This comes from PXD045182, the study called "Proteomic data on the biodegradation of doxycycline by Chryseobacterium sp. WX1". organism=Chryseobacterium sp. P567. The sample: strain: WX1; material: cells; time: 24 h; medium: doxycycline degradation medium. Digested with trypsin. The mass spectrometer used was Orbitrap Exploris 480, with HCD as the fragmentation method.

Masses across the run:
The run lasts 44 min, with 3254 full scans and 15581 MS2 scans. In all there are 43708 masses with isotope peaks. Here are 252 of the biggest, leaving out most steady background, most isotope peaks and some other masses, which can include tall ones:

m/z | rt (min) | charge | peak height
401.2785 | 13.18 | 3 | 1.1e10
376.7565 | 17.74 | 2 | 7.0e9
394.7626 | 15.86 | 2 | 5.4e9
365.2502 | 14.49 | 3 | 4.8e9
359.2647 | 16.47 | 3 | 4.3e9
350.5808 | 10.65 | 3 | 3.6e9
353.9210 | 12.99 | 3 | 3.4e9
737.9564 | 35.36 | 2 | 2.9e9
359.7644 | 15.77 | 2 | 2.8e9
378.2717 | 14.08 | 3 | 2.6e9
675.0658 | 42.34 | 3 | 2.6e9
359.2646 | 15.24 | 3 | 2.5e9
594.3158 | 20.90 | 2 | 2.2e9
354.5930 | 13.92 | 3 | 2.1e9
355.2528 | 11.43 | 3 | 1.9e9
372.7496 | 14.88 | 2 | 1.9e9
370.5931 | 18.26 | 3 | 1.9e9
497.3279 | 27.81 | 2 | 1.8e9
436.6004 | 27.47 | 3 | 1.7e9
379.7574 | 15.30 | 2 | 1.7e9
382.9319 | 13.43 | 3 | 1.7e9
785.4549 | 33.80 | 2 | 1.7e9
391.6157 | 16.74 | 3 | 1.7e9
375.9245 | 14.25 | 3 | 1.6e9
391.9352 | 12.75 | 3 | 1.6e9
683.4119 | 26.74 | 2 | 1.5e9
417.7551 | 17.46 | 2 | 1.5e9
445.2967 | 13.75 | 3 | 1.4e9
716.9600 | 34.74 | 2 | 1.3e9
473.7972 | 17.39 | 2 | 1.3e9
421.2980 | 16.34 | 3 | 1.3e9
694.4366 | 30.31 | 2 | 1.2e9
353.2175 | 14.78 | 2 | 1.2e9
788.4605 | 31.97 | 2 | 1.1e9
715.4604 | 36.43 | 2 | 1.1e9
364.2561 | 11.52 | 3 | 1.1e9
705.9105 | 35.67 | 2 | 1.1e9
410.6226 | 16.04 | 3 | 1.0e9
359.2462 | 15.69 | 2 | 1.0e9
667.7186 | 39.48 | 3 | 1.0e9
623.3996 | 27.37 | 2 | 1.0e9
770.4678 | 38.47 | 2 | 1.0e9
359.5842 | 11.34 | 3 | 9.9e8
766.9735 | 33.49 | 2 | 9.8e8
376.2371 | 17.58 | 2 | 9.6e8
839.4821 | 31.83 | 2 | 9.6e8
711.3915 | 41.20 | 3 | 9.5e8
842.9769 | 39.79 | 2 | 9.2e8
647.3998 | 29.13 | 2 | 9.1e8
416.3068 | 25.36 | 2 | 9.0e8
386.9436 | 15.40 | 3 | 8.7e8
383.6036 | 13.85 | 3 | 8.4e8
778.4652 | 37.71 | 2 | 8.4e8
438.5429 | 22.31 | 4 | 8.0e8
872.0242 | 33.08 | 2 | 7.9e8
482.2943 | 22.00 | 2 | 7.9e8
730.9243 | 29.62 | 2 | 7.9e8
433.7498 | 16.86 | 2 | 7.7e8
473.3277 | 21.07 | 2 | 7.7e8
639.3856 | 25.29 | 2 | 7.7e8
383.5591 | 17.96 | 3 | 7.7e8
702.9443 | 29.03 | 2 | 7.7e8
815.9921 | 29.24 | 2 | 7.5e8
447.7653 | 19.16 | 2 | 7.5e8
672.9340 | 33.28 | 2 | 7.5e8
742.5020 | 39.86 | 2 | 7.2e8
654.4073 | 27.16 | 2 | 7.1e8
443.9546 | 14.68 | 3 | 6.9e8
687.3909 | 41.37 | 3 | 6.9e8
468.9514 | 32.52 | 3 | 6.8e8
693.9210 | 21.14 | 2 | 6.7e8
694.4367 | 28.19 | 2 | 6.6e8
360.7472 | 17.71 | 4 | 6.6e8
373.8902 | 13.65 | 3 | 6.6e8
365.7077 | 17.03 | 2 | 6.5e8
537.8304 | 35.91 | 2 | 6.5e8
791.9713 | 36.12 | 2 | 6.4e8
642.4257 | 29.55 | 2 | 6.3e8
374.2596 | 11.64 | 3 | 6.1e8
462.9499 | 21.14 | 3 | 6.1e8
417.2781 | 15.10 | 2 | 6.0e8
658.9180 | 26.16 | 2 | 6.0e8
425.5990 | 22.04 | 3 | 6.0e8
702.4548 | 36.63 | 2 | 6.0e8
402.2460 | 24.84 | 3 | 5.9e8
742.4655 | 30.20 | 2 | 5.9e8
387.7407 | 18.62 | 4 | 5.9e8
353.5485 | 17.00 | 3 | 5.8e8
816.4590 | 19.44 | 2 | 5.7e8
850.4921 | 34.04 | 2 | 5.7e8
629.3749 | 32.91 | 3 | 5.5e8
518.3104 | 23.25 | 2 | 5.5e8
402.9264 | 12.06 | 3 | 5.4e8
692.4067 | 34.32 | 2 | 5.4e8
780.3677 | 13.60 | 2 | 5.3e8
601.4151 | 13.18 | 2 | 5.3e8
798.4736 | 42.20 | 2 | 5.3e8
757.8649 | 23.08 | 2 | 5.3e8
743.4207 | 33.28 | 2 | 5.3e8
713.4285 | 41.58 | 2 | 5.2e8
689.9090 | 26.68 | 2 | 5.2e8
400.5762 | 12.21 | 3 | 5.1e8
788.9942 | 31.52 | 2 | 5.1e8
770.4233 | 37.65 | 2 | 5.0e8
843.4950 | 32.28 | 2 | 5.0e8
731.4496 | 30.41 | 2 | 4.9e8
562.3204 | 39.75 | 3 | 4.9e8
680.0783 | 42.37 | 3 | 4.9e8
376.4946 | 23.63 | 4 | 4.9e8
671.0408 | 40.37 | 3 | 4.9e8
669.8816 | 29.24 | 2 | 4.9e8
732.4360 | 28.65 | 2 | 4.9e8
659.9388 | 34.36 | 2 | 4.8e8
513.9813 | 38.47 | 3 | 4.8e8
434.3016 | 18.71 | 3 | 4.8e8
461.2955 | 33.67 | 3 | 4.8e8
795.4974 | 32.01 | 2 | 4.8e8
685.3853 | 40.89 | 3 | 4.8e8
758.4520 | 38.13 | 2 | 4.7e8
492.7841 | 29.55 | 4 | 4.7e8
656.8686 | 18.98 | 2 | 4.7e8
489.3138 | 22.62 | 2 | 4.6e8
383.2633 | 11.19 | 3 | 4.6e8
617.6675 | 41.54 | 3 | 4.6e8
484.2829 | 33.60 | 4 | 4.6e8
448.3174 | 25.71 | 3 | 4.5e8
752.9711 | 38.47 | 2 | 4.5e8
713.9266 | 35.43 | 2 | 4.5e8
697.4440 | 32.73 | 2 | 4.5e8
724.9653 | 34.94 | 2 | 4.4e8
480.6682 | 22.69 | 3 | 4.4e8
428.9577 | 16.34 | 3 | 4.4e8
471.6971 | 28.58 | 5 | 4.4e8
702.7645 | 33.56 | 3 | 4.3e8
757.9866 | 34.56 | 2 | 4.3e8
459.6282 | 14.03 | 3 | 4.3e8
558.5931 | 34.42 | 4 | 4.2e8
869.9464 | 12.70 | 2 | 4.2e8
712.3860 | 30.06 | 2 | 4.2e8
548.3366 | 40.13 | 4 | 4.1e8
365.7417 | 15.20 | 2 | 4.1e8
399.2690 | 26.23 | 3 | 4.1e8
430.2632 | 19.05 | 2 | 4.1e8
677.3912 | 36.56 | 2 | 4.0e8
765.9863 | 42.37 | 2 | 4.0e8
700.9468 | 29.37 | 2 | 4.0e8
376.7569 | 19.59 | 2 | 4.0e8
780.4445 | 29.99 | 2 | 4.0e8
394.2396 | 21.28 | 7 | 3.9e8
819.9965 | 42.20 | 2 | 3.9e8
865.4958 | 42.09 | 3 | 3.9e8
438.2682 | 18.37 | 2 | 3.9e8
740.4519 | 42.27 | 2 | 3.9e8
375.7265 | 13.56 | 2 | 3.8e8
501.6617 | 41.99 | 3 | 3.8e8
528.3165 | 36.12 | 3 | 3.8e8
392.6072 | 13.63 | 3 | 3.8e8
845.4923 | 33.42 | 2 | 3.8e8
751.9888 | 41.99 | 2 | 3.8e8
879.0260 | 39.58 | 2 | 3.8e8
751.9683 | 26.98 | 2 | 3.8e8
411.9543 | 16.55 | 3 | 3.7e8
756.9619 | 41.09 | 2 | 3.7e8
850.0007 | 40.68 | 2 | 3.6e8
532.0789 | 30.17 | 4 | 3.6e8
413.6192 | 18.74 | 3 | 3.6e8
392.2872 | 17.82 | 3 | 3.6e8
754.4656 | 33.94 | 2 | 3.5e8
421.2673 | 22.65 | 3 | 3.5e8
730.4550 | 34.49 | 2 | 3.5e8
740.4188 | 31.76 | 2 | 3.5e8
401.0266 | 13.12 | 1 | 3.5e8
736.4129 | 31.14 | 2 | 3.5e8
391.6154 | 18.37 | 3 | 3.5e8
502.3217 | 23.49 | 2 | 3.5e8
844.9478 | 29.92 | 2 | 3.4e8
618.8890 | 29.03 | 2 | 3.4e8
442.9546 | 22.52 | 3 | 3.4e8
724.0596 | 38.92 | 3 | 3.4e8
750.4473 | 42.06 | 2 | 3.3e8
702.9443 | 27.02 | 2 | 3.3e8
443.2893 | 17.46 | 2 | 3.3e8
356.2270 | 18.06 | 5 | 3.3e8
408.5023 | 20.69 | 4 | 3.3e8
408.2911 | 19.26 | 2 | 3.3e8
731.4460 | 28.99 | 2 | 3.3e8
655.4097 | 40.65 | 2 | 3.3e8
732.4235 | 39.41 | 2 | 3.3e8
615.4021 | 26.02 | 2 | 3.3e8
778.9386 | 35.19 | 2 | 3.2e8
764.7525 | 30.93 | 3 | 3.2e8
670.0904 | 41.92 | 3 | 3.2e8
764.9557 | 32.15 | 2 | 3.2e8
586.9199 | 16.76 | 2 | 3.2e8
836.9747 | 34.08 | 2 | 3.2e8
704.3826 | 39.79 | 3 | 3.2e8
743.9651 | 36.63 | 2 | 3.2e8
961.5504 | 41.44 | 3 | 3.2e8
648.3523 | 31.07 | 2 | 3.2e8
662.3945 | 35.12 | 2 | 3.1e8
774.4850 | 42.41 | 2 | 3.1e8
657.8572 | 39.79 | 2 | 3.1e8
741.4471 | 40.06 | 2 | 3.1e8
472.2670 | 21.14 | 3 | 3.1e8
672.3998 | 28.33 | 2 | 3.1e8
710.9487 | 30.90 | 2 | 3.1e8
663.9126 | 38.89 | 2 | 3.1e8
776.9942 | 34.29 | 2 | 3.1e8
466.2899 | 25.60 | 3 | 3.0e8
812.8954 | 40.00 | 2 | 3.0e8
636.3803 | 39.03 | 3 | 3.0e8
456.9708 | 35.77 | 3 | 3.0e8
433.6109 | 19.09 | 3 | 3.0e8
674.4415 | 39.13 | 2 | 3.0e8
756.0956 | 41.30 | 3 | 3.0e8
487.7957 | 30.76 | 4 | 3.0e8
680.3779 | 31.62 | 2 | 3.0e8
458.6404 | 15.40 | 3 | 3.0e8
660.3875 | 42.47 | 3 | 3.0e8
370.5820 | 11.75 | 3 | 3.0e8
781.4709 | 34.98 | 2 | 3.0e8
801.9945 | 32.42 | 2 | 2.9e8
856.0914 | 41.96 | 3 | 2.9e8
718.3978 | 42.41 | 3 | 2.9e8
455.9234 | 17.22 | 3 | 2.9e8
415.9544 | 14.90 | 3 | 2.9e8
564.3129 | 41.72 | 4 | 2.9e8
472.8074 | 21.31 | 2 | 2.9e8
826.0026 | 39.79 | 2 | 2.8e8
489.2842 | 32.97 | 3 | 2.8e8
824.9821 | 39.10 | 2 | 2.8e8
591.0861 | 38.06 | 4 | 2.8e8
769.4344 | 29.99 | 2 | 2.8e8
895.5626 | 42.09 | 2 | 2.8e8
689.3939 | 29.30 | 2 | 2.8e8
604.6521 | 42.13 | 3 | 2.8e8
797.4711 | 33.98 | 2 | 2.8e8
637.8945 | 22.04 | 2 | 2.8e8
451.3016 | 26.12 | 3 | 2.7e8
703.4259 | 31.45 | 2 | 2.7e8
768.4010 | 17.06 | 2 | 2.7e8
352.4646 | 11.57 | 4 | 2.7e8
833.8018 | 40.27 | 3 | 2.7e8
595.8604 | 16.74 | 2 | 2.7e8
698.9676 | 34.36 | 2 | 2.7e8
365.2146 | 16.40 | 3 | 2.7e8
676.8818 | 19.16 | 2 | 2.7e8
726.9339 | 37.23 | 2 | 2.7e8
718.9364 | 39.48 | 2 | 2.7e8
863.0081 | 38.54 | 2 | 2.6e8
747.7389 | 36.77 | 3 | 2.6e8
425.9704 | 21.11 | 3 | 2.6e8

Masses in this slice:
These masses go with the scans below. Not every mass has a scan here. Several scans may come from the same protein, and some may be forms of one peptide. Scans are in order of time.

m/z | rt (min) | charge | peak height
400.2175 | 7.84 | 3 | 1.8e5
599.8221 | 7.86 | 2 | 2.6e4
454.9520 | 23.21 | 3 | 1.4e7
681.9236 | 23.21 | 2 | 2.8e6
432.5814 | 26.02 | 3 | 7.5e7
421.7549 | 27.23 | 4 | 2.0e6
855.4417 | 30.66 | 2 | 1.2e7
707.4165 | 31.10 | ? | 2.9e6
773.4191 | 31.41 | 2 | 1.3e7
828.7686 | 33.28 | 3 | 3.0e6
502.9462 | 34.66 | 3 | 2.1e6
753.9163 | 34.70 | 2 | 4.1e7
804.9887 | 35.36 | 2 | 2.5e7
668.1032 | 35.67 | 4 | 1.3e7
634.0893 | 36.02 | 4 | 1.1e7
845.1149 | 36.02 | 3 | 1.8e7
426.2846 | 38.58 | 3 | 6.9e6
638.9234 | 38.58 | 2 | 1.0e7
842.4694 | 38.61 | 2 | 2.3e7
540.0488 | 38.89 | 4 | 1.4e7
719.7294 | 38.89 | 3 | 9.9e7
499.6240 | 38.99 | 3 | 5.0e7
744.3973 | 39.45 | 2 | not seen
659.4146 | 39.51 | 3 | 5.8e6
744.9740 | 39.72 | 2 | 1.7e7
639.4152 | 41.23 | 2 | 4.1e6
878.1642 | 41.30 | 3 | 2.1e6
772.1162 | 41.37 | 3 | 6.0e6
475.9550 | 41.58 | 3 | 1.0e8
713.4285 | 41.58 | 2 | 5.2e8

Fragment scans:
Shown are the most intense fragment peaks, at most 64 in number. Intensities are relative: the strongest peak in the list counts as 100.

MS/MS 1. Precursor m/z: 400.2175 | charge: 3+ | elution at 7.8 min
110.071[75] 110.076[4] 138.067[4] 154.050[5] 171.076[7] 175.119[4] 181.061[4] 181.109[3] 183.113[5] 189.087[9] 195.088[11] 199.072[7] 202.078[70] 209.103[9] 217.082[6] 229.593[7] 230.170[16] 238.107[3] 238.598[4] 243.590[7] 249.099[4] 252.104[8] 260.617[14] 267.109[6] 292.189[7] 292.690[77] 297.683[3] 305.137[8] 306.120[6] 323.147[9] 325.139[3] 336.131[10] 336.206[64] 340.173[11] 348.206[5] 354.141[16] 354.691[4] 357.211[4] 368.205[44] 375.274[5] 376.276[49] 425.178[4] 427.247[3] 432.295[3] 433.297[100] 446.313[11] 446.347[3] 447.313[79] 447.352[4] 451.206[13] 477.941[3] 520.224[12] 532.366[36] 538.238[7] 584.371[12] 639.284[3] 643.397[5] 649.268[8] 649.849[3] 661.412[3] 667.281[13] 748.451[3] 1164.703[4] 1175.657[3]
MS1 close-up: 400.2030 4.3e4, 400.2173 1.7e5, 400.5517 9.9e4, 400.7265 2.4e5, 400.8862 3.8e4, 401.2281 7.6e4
First choice: HGQQSEVGK[TMT6plex]
Posterior probability: 0.99
Explained peaks: y2 433.297, immonium H 110.071, y1 376.276, y3 532.366, whole tag 230.170, b5-18^2 260.617, b6 667.281, b4 451.206, b5-18 520.224, b2 195.088, b3 323.147, b3-18 305.137, b6-18 649.268, b5 538.238, b3-17 306.120, y4-18 643.397, y4 661.412, b6-18^2 325.139, a6 639.284

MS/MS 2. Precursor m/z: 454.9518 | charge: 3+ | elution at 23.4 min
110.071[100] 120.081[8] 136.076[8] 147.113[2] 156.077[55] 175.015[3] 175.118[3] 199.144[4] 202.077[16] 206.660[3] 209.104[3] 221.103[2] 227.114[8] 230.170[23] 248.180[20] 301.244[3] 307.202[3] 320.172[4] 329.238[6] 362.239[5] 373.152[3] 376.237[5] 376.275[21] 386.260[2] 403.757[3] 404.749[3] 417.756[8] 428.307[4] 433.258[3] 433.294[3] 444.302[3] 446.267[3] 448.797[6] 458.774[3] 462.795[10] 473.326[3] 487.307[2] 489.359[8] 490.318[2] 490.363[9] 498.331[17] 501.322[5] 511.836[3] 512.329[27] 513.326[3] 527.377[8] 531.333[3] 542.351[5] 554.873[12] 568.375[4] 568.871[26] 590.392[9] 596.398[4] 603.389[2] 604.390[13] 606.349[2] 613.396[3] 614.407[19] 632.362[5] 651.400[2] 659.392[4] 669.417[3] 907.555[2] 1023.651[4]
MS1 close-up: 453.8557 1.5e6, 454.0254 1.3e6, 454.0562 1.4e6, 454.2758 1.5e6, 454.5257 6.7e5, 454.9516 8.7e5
First choice: [TMT6plex]-VQRPTLVLAH
Posterior probability: 0.98
Explained peaks: immonium H 110.071, y1 156.077, b7^2 512.329, b8^2 568.871, whole tag 230.170, b9^2 604.390, b6^2 462.795, y2 227.114, b1 329.238, b7 1023.651, b3 613.396, y2-18 209.104, a1 301.244, b3^2 307.202, b6-17 907.555

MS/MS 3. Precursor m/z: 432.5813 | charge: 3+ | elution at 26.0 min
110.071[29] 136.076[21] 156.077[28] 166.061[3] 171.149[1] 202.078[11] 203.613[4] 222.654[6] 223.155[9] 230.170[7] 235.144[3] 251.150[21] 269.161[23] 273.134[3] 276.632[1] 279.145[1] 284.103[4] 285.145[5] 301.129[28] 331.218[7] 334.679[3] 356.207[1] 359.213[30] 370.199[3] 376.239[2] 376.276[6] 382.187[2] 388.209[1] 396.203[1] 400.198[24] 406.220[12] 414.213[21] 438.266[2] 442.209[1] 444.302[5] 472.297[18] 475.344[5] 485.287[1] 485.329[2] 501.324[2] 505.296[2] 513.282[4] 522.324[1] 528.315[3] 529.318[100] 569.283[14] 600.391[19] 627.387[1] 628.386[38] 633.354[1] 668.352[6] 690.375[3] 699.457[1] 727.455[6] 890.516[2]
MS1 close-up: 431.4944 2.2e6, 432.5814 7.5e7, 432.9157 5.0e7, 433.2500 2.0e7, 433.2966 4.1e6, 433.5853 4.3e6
First choice: [TMT6plex]-EIGVVYHLH
Posterior probability: 0.99
Explained peaks: b3 529.318, b4 628.386, b1 359.213, immonium H 110.071, internal-YH 301.129, y1 156.077, internal-VYH 400.198, y2 269.161, immonium Y 136.076, internal-YHL 414.213, y2-18 251.150, a4 600.391, b2 472.297, y4 569.283, y3 406.220, a1 331.218, whole tag 230.170, y5 668.352, b5 727.455, y4^2 285.145, a2 444.302, internal-VYHL 513.282, y3^2 203.613, internal-YH-28 273.134, y5^2 334.679, a3 501.324, b6 890.516, y3-18 388.209, a5 699.457

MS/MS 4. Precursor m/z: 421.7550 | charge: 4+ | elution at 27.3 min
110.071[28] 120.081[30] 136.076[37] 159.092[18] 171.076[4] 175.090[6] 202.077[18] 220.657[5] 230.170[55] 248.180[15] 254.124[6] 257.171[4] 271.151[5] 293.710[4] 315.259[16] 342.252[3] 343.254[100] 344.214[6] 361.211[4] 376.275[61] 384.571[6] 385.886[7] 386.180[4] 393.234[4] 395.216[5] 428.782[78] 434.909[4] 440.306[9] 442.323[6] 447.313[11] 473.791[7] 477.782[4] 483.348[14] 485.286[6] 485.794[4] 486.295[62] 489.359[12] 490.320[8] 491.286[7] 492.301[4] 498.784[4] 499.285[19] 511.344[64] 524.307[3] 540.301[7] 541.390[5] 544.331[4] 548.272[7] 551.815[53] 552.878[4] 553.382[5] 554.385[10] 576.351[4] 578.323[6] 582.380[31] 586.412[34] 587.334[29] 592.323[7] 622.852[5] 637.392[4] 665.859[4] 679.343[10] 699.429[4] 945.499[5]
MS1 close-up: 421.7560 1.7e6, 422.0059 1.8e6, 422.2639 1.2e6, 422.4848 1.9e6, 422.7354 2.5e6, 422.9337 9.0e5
First choice: [TMT6plex]-LPAAMDNRPLK[TMT6plex]
Posterior probability: 0.99
Explained peaks: b1 343.254, y5^2 428.782, b3 511.344, y6^2 486.295, y1 376.275, whole tag 230.170, y7^2 551.815, y3 586.412, b4 582.380, y8^2 587.334, a1 315.259, a3 483.348, y2 489.359, a4 554.385, b2 440.306, y8-18^2 578.323, internal-NR 271.151, y9^2 622.852, y6-17^2 477.782, internal-DNR 386.180, y3^2 293.710

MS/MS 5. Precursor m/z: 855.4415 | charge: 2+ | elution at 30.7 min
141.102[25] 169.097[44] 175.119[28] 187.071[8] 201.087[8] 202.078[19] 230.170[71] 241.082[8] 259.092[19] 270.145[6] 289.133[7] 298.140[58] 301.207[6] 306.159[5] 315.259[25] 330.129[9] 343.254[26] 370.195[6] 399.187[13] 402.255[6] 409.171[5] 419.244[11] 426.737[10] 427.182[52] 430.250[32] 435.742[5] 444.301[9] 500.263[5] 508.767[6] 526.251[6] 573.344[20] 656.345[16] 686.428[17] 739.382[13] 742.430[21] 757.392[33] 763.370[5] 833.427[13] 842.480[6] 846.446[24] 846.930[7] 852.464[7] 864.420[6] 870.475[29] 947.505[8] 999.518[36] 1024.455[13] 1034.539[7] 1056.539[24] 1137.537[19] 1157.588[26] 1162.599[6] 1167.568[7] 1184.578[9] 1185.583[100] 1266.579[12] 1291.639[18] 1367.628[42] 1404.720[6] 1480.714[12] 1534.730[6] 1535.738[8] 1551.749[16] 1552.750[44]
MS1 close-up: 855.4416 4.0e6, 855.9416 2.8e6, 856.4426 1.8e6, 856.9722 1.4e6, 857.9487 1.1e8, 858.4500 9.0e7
First choice: [TMT6plex]-ITELC[Carbamidomethyl]TSQEIMR
Posterior probability: 0.99
Explained peaks: whole tag 230.170, y11 1367.628, y1 175.119, b1 343.254, a1 315.259, b3 573.344, y9 1137.537, b9 1291.639, b4 686.428, y8 1024.455, y10 1266.579, y3 419.244, b2 444.301, b6 947.505, parent-17^2 846.930, y2-17 289.133, b7 1034.539, y7 864.420, b8 1162.599, b10 1404.720, y6 763.370, y2 306.159

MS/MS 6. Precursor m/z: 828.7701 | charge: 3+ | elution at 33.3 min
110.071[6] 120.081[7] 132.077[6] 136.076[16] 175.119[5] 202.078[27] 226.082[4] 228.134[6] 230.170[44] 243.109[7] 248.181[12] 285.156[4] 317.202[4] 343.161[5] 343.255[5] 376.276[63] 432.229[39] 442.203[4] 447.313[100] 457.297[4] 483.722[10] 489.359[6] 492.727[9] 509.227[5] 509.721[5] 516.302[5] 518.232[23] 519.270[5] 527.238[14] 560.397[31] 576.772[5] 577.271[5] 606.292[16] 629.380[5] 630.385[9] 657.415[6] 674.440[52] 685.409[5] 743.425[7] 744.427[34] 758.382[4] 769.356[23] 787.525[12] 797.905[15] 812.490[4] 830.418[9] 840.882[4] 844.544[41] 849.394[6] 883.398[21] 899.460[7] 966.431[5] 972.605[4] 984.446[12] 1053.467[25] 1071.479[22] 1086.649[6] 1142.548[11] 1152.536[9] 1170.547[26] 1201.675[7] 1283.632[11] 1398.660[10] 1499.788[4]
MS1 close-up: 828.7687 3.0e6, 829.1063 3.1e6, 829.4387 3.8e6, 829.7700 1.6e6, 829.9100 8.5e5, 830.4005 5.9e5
First choice: [TMT6plex]-SN[Deamidated]SSYNTSVLDNQGLNLAK[TMT6plex]
Posterior probability: 0.50
Not ruled out: [TMT6plex]-SN[Deamidated]SSYNTSVLDNQGLNIAK[TMT6plex], probability 0.50
Explained peaks (top candidate): y2 447.313, y1 376.276, y4 674.440, whole tag 230.170, y6 844.544, b2 432.229, y3 560.397, b9 1170.547, b8-18 1053.467, b5 769.356, b8 1071.479, b6 883.398, b4 606.292, immonium Y 136.076, y5 787.525, b7 984.446, b10 1283.632, a9 1142.548, b11 1398.660, b9-18 1152.536, y9 1201.675, internal-NQ 243.109, internal-LN 228.134, y8 1086.649, y4-17 657.415, b7-18 966.431, internal-LDN 343.161, y7 972.605, internal-GLN 285.156, b1 317.202

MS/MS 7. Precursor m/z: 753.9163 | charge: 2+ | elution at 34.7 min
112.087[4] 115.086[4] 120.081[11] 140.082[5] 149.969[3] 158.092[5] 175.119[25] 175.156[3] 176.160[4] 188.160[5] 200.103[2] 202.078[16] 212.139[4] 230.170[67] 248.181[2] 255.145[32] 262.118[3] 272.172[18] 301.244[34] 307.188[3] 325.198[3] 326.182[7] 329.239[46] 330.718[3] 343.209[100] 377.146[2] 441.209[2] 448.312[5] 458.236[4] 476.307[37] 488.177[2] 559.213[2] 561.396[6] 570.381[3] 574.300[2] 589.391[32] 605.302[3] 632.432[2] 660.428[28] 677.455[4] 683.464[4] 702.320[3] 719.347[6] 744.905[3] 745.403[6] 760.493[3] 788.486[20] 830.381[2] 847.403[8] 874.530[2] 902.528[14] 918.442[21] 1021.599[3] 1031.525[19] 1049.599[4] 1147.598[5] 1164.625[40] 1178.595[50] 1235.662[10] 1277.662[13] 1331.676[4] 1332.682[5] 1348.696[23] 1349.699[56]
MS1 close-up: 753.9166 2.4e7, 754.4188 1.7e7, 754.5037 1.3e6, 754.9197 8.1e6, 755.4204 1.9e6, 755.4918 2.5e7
First choice: [TMT6plex]-VFLAQNFDAPR
Posterior probability: 0.99
Explained peaks: y3 343.209, whole tag 230.170, y10 1178.595, b1 329.239, b8 1164.625, b2 476.307, a1 301.244, b3 589.391, y2-17 255.145, b4 660.428, y1 175.119, y8 918.442, b5 788.486, y9 1031.525, y2 272.172, b6 902.528, immonium F 120.081, b9 1235.662, y7 847.403, y3-17 326.182, parent-17^2 745.403, a3 561.396, y6 719.347, b8-17 1147.598, a2 448.312, y1-17 158.092, b7 1049.599, y4 458.236, immonium R-17 112.087, y5 605.302, a5 760.493, parent-18^2 744.905, internal-NF 262.118, y6-17 702.320, y3-18 325.198, a7 1021.599, internal-NFD 377.146, y4-17 441.209, internal-AQ 200.103, y7-17 830.381, a4 632.432, a6 874.530

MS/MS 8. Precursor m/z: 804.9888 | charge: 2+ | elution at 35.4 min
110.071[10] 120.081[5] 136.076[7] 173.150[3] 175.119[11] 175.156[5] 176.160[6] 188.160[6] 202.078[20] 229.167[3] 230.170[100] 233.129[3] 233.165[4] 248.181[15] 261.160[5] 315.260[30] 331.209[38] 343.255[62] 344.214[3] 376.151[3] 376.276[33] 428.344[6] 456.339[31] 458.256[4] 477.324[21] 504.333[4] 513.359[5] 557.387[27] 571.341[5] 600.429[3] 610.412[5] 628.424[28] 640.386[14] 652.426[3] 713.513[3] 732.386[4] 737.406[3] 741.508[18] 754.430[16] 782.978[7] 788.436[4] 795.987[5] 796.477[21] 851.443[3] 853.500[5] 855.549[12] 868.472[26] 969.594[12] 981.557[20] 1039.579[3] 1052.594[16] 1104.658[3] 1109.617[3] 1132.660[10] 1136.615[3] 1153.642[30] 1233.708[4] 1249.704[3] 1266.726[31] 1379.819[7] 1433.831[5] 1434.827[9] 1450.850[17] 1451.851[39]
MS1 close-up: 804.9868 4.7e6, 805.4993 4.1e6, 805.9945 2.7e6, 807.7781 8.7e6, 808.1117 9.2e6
First choice: [TMT6plex]-IITALNNYTK[TMT6plex]
Posterior probability: 0.99
Explained peaks: whole tag 230.170, b1 343.255, y1 376.276, b2 456.339, y9 1266.726, y8 1153.642, a1 315.260, b4 628.424, b3 557.387, y5 868.472, y2 477.324, parent-17^2 796.477, y6 981.557, b5 741.508, y7 1052.594, y4 754.430, y3 640.386, b7 969.594, b6 855.549, b8 1132.660, immonium Y 136.076, a2 428.344, b4-18 610.412, parent-18^2 795.987, b9 1233.708, y8-17 1136.615, y5-17 851.443, a5 713.513, a8 1104.658, a4 600.429, y9-17 1249.704, y4-17 737.406

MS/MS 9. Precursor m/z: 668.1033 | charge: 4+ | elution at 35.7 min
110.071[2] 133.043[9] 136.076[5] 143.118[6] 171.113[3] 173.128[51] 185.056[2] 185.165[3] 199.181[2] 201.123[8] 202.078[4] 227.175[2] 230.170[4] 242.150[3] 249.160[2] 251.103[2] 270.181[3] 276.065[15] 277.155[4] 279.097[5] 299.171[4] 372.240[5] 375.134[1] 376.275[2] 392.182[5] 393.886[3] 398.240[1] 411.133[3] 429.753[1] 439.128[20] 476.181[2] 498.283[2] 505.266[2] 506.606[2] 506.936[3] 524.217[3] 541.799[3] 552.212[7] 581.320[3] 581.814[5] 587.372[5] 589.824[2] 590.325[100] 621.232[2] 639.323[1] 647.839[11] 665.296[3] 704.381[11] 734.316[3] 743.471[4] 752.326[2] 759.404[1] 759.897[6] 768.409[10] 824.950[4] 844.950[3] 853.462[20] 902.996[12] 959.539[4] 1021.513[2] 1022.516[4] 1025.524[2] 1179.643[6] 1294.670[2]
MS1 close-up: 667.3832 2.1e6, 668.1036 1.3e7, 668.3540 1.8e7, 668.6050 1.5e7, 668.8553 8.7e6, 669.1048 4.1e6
First choice: TVC[Carbamidomethyl]DYLIVGLQIDPSHDRPNK[TMT6plex]
Posterior probability: 0.99
Explained peaks: y8^2 590.325, a2 173.128, y13^2 853.462, internal-C[Carbamidomethyl]DY 439.128, internal-C[Carbamidomethyl]D 276.065, y14^2 902.996, y10^2 704.381, y9^2 647.839, y11^2 768.409, immonium C(cam) 133.043, b2 201.123, internal-C[Carbamidomethyl]DYL 552.212, y8 1179.643, y11-17^2 759.897, internal-GL-28 143.118, internal-DYL 392.182, y4^2 372.240, y8-17^2 581.814, internal-DY 279.097, y3 587.372, immonium Y 136.076, y12^2 824.950, y4 743.471, whole tag 230.170, y15^2 959.539, internal-YL 277.155, internal-GLQ 299.171, internal-IVG 270.181, internal-LQ 242.150, b6-18 734.316, y13-17^2 844.950, y7^2 541.799, y8-18^2 581.320, internal-GL 171.113, y8^3 393.886, internal-DY-28 251.103, b6 752.326, internal-LI-28 199.181, internal-YL-28 249.160, y6^2 498.283, b5-18 621.232, b4 476.181, y1 376.275, internal-LI 227.175, y9 1294.670, immonium H 110.071, internal-DYLI 505.266, y9-17^2 639.323, y11-18^2 759.404, internal-VGLQ 398.240, internal-VC[Carbamidomethyl]D 375.134, y5^2 429.753

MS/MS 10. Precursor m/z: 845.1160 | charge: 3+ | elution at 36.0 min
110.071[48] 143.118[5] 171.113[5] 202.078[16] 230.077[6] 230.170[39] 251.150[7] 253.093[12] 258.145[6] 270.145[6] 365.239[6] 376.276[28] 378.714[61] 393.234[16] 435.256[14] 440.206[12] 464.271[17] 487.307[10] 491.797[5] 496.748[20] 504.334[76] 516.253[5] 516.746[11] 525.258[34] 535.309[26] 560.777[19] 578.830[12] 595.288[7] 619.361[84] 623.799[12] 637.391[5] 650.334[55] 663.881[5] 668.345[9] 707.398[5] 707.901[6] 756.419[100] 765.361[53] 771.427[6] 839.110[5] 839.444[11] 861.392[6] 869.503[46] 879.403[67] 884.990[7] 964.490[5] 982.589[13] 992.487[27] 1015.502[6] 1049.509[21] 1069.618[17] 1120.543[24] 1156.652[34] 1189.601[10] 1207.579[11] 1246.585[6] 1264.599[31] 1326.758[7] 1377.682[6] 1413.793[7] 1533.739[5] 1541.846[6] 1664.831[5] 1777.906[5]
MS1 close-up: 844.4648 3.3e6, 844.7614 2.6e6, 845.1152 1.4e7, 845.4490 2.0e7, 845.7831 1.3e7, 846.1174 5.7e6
First choice: [TMT6plex]-YAADN[Deamidated]NLGASGISSLLHDQK[TMT6plex]
Posterior probability: 0.99
Explained peaks: y4 756.419, y3 619.361, y2 504.334, b6 879.403, y4^2 378.714, b4 650.334, b5 765.361, immonium H 110.071, y5 869.503, whole tag 230.170, y8 1156.652, b11 1264.599, y1 376.276, b7 992.487, b3 535.309, b9 1120.543, b8 1049.509, y7 1069.618, b2 464.271, b1 393.234, y5^2 435.256, y6 982.589, y8^2 578.830, internal-HD 253.093, b10 1207.579, parent-17^3 839.444, y2-17 487.307, y10 1326.758, y11 1413.793, y15^2 884.990, internal-LH 251.150, b12 1377.682, a1 365.239, b6-18 861.392, b18^2 1015.502, y13^2 771.427, internal-N[Deamidated]N 230.077, internal-SGI 258.145, y13 1541.846, y11^2 isotope 707.901, b11-18 1246.585, y10^2 663.881, parent-18^3 839.110, internal-LG-28 143.118, y11^2 707.398, a7 964.490, internal-LG 171.113, b15 1664.831, y6^2 491.797, b16 1777.906, b14-18 1533.739

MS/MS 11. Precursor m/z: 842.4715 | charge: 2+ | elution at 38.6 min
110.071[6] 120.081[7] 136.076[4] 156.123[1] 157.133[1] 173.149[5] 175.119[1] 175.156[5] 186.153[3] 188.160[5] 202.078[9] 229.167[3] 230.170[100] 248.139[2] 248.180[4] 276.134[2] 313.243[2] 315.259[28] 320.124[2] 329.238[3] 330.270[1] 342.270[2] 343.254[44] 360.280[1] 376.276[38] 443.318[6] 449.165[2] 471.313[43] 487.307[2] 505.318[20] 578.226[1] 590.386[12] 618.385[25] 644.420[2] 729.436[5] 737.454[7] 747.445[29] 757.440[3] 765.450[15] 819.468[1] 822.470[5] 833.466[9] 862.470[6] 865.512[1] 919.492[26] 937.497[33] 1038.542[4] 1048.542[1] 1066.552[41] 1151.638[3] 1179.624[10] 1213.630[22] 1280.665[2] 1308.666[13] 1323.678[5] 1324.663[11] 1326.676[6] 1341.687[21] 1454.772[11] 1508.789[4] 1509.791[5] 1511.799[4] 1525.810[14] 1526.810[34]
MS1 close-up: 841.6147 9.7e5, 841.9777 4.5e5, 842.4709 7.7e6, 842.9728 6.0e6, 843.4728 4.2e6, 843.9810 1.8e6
First choice: [TMT6plex]-IQFFGDEIEK[TMT6plex]
Posterior probability: 0.99
Explained peaks: whole tag 230.170, b1 343.254, b2 471.313, y1 376.276, b6 937.497, y4 747.445, a1 315.259, y6 919.492, b3 618.385, y8 1213.630, y9 1341.687, y2 505.318, b4 765.450, b9 1308.666, a3 590.386, y9-17 1324.663, b8 1179.624, parent-18^2 833.466, immonium F 120.081, a4 737.454, y5 862.470, a2 443.318, y4-18 729.436, y9-18 1323.678, b5 822.470, internal-QF-28 248.139, internal-FGD 320.124, a9 1280.665, y2-18 487.307, internal-FGDE 449.165, internal-QF 276.134

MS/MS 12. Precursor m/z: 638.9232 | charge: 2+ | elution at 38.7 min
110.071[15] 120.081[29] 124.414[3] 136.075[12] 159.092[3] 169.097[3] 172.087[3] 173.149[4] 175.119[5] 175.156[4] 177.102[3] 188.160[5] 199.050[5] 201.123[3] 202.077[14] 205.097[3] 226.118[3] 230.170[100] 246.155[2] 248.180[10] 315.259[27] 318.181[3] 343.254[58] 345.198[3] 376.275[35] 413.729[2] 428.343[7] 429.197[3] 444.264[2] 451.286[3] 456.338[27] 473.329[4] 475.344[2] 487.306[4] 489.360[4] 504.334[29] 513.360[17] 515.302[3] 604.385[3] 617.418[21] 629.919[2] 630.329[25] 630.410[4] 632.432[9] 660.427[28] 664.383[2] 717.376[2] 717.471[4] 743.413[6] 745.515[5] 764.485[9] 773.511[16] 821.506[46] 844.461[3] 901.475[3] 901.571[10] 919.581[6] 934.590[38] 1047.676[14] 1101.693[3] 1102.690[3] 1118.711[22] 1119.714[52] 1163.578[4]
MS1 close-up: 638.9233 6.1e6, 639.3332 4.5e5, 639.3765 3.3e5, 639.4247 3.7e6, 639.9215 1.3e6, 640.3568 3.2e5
First choice: [TMT6plex]-LIGFIQK[TMT6plex]
Posterior probability: 0.99
Explained peaks: whole tag 230.170, b1 343.254, y5 821.506, y6 934.590, y1 376.275, y2 504.334, immonium F 120.081, b4 660.427, a1 315.259, b2 456.338, y3 617.418, b3 513.360, b5 773.511, b6 901.571, y4 764.485, a4 632.432, a2 428.343, a5 745.515, y2-17 487.306, parent-17^2 630.410, internal-IGF 318.181, internal-GF-28 177.102, internal-GF 205.097, parent-18^2 629.919

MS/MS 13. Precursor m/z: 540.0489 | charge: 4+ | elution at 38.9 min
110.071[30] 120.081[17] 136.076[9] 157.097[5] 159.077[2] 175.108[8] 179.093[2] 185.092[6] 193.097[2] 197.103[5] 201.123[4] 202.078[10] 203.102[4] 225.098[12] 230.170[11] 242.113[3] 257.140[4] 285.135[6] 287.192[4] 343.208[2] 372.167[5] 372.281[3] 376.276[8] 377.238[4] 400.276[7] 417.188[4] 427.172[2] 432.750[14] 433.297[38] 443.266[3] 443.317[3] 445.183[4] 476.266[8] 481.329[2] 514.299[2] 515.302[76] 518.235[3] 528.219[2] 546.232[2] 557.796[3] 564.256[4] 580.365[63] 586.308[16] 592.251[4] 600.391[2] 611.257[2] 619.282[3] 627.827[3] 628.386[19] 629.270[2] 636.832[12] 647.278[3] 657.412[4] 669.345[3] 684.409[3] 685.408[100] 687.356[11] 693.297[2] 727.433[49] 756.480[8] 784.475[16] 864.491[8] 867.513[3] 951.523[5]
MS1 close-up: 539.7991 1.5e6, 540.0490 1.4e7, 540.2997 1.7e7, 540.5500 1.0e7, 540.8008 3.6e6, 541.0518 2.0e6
First choice: [TMT6plex]-GLDLGVTTGYSHFFGK[TMT6plex]
Posterior probability: 0.99
Explained peaks: b5 685.408, b3 515.302, y3 580.365, y4 727.433, y2 433.297, immonium H 110.071, b4 628.386, immonium F 120.081, b6 784.475, y8^2 586.308, y5^2 432.750, y9^2 636.832, internal-SH 225.098, whole tag 230.170, y10^2 687.356, immonium Y 136.076, a6 756.480, y1 376.276, internal-TT-28 175.108, y5 864.491, y6^2 476.266, b2 400.276, internal-HF 285.135, internal-TT-18 185.092, y6 951.523, internal-GV 157.097, internal-SH-28 197.103, internal-SHF 372.167, internal-HF-28 257.140, a5 657.412, internal-GYSH 445.183, internal-TT 203.102, internal-VT 201.123, b1 287.192, a2 372.281, b7-18 867.513, y7^2 557.796, y9-18^2 627.827, a4 600.391, internal-TG 159.077

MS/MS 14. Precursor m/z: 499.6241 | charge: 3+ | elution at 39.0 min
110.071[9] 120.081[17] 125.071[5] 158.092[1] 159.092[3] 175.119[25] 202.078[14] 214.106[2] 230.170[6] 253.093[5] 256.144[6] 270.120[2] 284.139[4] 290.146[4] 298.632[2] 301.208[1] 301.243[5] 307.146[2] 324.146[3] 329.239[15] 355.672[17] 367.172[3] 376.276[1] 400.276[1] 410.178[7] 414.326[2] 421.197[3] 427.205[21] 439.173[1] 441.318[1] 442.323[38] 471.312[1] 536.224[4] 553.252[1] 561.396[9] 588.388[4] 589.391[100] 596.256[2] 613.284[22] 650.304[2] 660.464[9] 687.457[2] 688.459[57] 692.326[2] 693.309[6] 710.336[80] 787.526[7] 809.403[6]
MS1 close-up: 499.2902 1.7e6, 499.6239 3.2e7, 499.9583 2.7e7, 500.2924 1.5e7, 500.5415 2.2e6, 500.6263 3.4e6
First choice: [TMT6plex]-VLFVVPWHDR
Posterior probability: 0.99
Explained peaks: b3 589.391, y5 710.336, b4 688.459, b2 442.323, y1 175.119, y4 613.284, y3 427.205, y5^2 355.672, immonium F 120.081, b1 329.239, a3 561.396, a4 660.464, immonium H 110.071, y3-17 410.178, b5 787.526, internal-PW-28 256.144, y5-17 693.309, whole tag 230.170, y6 809.403, internal-HD 253.093, a1 301.243, internal-PW 284.139, y2 290.146, internal-PWHD 536.224, internal-PWH 421.197, internal-WH 324.146, immonium W 159.092, y4-17 596.256, y5-18 692.326, y4^2 307.146, a2 414.326, y4-17^2 298.632, y3^2 214.106, y1-17 158.092, internal-WHD 439.173

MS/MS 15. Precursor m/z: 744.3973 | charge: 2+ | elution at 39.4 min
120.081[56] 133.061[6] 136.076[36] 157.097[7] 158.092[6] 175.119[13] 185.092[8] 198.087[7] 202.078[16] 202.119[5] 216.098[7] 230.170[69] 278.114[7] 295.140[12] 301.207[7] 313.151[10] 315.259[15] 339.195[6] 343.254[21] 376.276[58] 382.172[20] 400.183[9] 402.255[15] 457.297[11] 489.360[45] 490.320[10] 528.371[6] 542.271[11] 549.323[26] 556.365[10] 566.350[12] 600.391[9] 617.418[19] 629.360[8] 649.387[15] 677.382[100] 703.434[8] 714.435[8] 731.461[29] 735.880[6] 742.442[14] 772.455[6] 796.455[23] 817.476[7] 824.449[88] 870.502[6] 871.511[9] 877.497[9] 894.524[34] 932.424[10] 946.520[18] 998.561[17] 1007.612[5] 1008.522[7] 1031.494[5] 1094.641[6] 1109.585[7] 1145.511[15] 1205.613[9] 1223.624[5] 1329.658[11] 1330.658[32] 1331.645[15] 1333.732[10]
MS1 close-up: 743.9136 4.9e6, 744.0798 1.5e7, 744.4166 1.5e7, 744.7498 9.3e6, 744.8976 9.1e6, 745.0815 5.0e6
First choice: [TMT6plex]-INVFNEYFGR
Posterior probability: 0.99
Explained peaks: whole tag 230.170, immonium F 120.081, immonium Y 136.076, b1 343.254, b6 946.520, a1 315.259, y1 175.119, b2 457.297, y4 542.271, y7 932.424, b3 556.365, b4 703.434, b5 817.476, b7 1109.585, y1-17 158.092, a3 528.371, parent-17^2 735.880, y8 1031.494

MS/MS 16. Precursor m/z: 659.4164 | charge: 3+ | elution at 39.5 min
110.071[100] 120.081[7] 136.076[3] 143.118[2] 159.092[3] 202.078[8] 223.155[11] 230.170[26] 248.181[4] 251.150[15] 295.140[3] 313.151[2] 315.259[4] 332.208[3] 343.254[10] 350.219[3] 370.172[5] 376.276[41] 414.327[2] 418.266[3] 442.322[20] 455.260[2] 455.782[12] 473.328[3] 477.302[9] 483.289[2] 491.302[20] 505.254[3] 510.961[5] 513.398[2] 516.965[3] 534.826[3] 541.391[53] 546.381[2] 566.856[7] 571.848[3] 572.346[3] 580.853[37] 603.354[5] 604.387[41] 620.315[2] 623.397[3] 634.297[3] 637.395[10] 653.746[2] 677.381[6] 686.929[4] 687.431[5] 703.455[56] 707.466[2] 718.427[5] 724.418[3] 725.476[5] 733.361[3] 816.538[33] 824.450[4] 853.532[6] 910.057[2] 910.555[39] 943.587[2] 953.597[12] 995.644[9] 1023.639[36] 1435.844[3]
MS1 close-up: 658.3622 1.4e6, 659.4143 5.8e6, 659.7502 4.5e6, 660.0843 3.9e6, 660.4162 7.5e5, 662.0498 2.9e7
First choice: [TMT6plex]-LVVPSQGIHLVLDK[TMT6plex]
Posterior probability: 0.99
Explained peaks: immonium H 110.071, y4 703.455, b3 541.391, y1 376.276, y3 604.387, b7 910.555, b9^2 580.853, b8 1023.639, y5 816.538, whole tag 230.170, b2 442.322, y2 491.302, internal-IH 251.150, y6 953.597, internal-IH-28 223.155, b10^2 637.395, b1 343.254, a8 995.644, y6^2 477.302, b6 853.532, b5 725.476, y11^2 718.427, b11^2 isotope 687.431, internal-PSQG 370.172, b11^2 686.929, a1 315.259, internal-HLV 350.219, b9-18^2 isotope 572.346, internal-PSQ-18 295.140, y11 1435.844, b9-18^2 571.848, a3 513.398, internal-PSQ 313.151, b5-18 707.466, a2 414.327, internal-PSQGIH 620.315, parent-17^3 653.746

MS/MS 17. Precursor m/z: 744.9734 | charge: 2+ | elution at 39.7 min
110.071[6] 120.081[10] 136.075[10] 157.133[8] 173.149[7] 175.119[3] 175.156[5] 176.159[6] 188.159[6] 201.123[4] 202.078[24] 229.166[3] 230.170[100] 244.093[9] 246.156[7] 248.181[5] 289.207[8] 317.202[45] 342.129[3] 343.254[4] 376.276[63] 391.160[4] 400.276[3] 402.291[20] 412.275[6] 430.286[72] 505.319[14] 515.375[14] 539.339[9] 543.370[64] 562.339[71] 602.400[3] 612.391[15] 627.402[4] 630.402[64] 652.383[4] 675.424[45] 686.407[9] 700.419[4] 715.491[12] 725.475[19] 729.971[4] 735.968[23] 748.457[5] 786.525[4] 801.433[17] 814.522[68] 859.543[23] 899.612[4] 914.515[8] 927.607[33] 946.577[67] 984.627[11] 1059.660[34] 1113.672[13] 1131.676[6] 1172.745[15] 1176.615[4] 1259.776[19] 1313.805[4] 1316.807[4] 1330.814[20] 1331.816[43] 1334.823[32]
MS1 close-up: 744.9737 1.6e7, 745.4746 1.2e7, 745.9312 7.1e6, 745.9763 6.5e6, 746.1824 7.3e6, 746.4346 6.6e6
First choice: [TMT6plex]-SLISIAIGEK[TMT6plex]
Posterior probability: 0.99
Explained peaks: whole tag 230.170, b2 430.286, y3 562.339, b6 814.522, y7 946.577, b3 543.370, b4 630.402, y1 376.276, b1 317.202, y4 675.424, y8 1059.660, b7 927.607, parent-18^2 735.968, y6 859.543, a2 402.291, b5-18 725.475, y9 1172.745, b4-18 612.391, y2 505.319, a3 515.375, b9 1113.672, b8 984.627, a1 289.207, b2-18 412.275, a7 899.612, internal-IS 201.123, a6 786.525

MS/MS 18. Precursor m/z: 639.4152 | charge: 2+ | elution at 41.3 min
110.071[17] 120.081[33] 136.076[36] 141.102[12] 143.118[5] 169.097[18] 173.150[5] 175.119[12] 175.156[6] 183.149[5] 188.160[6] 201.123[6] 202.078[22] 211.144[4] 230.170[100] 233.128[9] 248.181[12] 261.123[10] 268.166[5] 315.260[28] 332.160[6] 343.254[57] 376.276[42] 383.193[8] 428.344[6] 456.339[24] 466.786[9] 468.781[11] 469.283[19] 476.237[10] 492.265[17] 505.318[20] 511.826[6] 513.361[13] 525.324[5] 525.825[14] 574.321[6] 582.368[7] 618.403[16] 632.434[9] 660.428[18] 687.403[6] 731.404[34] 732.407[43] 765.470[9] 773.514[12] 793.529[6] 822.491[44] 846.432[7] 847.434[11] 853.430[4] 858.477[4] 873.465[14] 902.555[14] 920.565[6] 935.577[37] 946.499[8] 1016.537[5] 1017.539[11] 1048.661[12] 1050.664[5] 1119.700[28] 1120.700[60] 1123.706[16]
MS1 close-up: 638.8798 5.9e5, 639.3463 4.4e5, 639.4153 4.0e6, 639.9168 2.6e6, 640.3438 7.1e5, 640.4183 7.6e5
First choice: [TMT6plex]-LIGFLEK[TMT6plex]
Posterior probability: 0.80
Explained peaks: whole tag 230.170, b1 343.254, y5 822.491, y1 376.276, y6 935.577, immonium F 120.081, a1 315.260, b2 456.339, y2 505.318, b4 660.428, y3 618.403, b6 902.555, b3 513.361, b5 773.514, a4 632.434, y4 765.470, a2 428.344

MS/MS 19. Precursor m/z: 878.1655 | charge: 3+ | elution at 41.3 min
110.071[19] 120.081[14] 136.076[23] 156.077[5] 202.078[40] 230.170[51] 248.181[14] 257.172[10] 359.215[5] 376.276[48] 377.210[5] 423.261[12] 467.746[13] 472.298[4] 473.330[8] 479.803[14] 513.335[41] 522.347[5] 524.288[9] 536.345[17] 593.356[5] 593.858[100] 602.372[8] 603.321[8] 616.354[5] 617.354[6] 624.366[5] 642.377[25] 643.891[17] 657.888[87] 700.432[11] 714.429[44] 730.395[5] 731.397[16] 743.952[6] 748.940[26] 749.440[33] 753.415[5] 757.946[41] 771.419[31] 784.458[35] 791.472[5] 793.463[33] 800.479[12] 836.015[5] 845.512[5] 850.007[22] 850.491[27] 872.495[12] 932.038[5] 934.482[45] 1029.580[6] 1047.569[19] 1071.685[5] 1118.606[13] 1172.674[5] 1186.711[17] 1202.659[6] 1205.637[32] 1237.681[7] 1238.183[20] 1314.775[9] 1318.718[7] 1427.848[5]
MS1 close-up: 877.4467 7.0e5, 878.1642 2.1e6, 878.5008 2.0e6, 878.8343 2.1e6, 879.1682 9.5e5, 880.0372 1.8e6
First choice: [TMT6plex]-EK[TMT6plex]ELLDQISALYEEHK[TMT6plex]
Posterior probability: 0.99
Explained peaks: b6^2 593.858, b7^2 657.888, whole tag 230.170, y1 376.276, y5 934.482, b8^2 714.429, y2 513.335, b9^2 757.946, b10-18^2 784.458, b9-17^2 749.440, b10^2 793.463, y8 1205.637, y4 771.419, b9-18^2 748.940, y3 642.377, immonium Y 136.076, b11^2 850.007, y6 1047.569, immonium H 110.071, b5^2 536.345, b6 1186.711, b4^2 479.803, y7 1118.606, y5^2 467.746, parent-17^3 872.495, b3^2 423.261, y2^2 257.172, b7 1314.775, y6^2 524.288, y8^2 603.321, y9 1318.718, b3 845.512, y3-18 624.366, b8 1427.848, b5 1071.685, y4-18^2 377.210, b1 359.215, y4-18 753.415

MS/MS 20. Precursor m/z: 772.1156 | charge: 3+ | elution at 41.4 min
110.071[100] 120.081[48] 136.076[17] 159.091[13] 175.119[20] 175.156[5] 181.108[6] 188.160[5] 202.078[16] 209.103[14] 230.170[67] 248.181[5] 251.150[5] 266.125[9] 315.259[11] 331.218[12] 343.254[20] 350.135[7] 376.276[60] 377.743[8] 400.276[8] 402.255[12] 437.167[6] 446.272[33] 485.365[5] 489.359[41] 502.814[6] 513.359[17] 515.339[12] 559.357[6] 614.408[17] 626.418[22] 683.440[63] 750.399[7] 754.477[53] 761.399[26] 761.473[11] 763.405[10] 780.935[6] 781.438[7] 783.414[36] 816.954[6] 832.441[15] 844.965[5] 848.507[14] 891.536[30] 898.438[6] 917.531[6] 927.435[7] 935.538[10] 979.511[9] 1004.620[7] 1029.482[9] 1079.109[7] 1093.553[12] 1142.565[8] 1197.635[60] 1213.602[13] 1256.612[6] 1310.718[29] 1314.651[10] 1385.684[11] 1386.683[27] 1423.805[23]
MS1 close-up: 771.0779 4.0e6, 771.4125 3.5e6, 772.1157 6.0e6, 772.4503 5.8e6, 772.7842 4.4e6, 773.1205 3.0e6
First choice: [TMT6plex]-IGITFSSFDLLHAGHIK[TMT6plex]
Posterior probability: 0.99
Explained peaks: immonium H 110.071, whole tag 230.170, y4 683.440, y1 376.276, b9 1197.635, y5 754.477, immonium F 120.081, y2 489.359, y6^2 446.272, y6 891.536, b10 1310.718, b11 1423.805, y3 626.418, b1 343.254, b3 513.359, b4 614.408, internal-HA 209.103, b6 848.507, a1 315.259, b5 761.473, b7 935.538, internal-HAG 266.125, b2 400.276, y5^2 377.743, internal-SFD 350.135, y7 1004.620, b12^2 isotope 781.438, internal-SSFD 437.167, y7^2 502.814, b7-18 917.531, y8^2 559.357, b12^2 780.935, internal-HA-28 181.108, b14^2 844.965, a3 485.365, internal-LH 251.150

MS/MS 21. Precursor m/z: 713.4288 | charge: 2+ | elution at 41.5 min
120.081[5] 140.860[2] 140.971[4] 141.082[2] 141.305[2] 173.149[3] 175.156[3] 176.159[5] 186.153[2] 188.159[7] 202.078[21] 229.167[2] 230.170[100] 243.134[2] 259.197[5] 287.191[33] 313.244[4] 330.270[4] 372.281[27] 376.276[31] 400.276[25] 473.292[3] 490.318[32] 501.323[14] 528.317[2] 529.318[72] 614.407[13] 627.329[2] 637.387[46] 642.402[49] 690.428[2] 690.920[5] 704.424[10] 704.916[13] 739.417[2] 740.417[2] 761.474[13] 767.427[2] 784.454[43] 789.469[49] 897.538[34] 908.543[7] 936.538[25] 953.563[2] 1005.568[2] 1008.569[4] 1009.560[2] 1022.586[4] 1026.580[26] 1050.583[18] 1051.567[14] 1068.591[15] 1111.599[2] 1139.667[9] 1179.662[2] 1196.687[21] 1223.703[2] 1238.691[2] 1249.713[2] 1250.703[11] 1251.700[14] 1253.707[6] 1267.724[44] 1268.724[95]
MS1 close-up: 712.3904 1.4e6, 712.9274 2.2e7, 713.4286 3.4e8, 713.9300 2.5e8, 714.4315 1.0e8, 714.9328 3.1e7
First choice: [TMT6plex]-GIEIFFNK[TMT6plex]
Posterior probability: 0.99
Explained peaks: whole tag 230.170, b3 529.318, b4 642.402, b5 789.469, y3 637.387, y4 784.454, y5 897.538, b1 287.191, y2 490.318, y1 376.276, a2 372.281, y6 1026.580, b6 936.538, b2 400.276, b7 1050.583, a3 501.323, a5 761.474, parent-17^2 704.916, a4 614.407, parent-18^2 704.424, y7 1139.667, a6 908.543, a1 259.197, immonium F 120.081, a7 1022.586, y6-18 1008.569, y2-17 473.292, internal-IE 243.134, y4-17 767.427, y6-17 1009.560

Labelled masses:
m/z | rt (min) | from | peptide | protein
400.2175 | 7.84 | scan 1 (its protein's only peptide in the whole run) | HGQQSEVGK[TMT6plex] | DUF4280 domain-containing protein (A0A411DU45) (rests on one peptide)
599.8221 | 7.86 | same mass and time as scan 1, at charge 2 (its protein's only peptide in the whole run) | HGQQSEVGK[TMT6plex] | DUF4280 domain-containing protein (A0A411DU45) (rests on one peptide)
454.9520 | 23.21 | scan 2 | [TMT6plex]-VQRPTLVLAH | uvrB
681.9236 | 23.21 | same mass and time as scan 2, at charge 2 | [TMT6plex]-VQRPTLVLAH | uvrB
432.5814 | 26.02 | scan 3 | [TMT6plex]-EIGVVYHLH | nuoC
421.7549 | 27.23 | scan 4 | [TMT6plex]-LPAAMDNRPLK[TMT6plex] | uvrB
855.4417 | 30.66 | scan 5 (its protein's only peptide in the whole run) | [TMT6plex]-ITELC[Carbamidomethyl]TSQEIMR | LysM peptidoglycan-binding domain-containing protein (A0A411DQH9) (rests on one peptide)
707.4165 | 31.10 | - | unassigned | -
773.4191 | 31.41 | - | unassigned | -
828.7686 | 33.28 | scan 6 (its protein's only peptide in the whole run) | [TMT6plex]-SN[Deamidated]SSYNTSVLDNQGLNLAK[TMT6plex] (I or L uncertain) | ABC transporter permease (A0A411DJ65) (rests on one peptide)
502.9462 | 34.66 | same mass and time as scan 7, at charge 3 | [TMT6plex]-VFLAQNFDAPR | Insulinase family protein (A0A411DN86)
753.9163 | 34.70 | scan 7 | [TMT6plex]-VFLAQNFDAPR | Insulinase family protein (A0A411DN86)
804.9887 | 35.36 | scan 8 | [TMT6plex]-IITALNNYTK[TMT6plex] | Insulinase family protein (A0A411DN86)
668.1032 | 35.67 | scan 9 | TVC[Carbamidomethyl]DYLIVGLQIDPSHDRPNK[TMT6plex] | Glycerol-3-phosphate cytidylyltransferase (A0A1Z3VYK0)
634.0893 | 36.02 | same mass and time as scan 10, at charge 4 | [TMT6plex]-YAADN[Deamidated]NLGASGISSLLHDQK[TMT6plex] | a variant or close relative of DUF937 domain-containing protein (A0AAD1DWT8)
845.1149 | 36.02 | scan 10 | [TMT6plex]-YAADN[Deamidated]NLGASGISSLLHDQK[TMT6plex] | a variant or close relative of DUF937 domain-containing protein (A0AAD1DWT8)
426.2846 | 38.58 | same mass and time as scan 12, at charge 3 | [TMT6plex]-LIGFIQK[TMT6plex] | DUF1569 domain-containing protein (A0A411DII6)
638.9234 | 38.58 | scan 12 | [TMT6plex]-LIGFIQK[TMT6plex] | DUF1569 domain-containing protein (A0A411DII6)
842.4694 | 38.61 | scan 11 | [TMT6plex]-IQFFGDEIEK[TMT6plex] | uvrB
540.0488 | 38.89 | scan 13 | [TMT6plex]-GLDLGVTTGYSHFFGK[TMT6plex] | Outer membrane protein beta-barrel domain-containing protein (A0A0N0IVT2)
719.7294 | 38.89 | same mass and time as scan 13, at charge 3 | [TMT6plex]-GLDLGVTTGYSHFFGK[TMT6plex] | Outer membrane protein beta-barrel domain-containing protein (A0A0N0IVT2)
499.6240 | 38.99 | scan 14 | [TMT6plex]-VLFVVPWHDR | Glycerol-3-phosphate dehydrogenase/oxidase (A0A411DNH3)
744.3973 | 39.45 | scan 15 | [TMT6plex]-INVFNEYFGR | Insulinase family protein (A0A411DN86)
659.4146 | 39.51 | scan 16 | [TMT6plex]-LVVPSQGIHLVLDK[TMT6plex] | Glycerol-3-phosphate dehydrogenase/oxidase (A0A411DNH3)
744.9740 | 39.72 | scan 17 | [TMT6plex]-SLISIAIGEK[TMT6plex] | uvrB
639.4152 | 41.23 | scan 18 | [TMT6plex]-LIGFLEK[TMT6plex] (uncertain) | -
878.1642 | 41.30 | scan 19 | [TMT6plex]-EK[TMT6plex]ELLDQISALYEEHK[TMT6plex] | Insulinase family protein (A0A411DN86)
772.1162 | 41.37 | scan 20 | [TMT6plex]-IGITFSSFDLLHAGHIK[TMT6plex] | Glycerol-3-phosphate cytidylyltransferase (A0A1Z3VYK0)
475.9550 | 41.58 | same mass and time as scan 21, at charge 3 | [TMT6plex]-GIEIFFNK[TMT6plex] | a variant or close relative of Glycerol-3-phosphate cytidylyltransferase (A0A1Z3VYK0)
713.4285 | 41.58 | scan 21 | [TMT6plex]-GIEIFFNK[TMT6plex] | a variant or close relative of Glycerol-3-phosphate cytidylyltransferase (A0A1Z3VYK0)

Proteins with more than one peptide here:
- Scans 2, 4, 11 and 17: 4 peptides of UvrABC system protein B (uvrB, A0A411DPH1, Chryseobacterium indologenes). These scans cover residues 54-63, 156-165, 212-221 and 366-376 of its 663 residues.
- Scans 7, 8, 15 and 19: 4 peptides of Insulinase family protein (EU348_11810, A0A411DN86, Chryseobacterium indologenes). These scans cover residues 40-50, 94-109, 663-672 and 779-788 of its 955 residues.
- Scans 9, 20 and 21: 3 peptides of Glycerol-3-phosphate cytidylyltransferase (EG352_00290, A0A1Z3VYK0, Chryseobacterium indologenes) or of its close relatives.
- Scans 14 and 16: 2 peptides of Glycerol-3-phosphate dehydrogenase/oxidase (EU348_12305, A0A411DNH3, Chryseobacterium indologenes). These scans cover residues 242-255 and 274-283 of its 532 residues.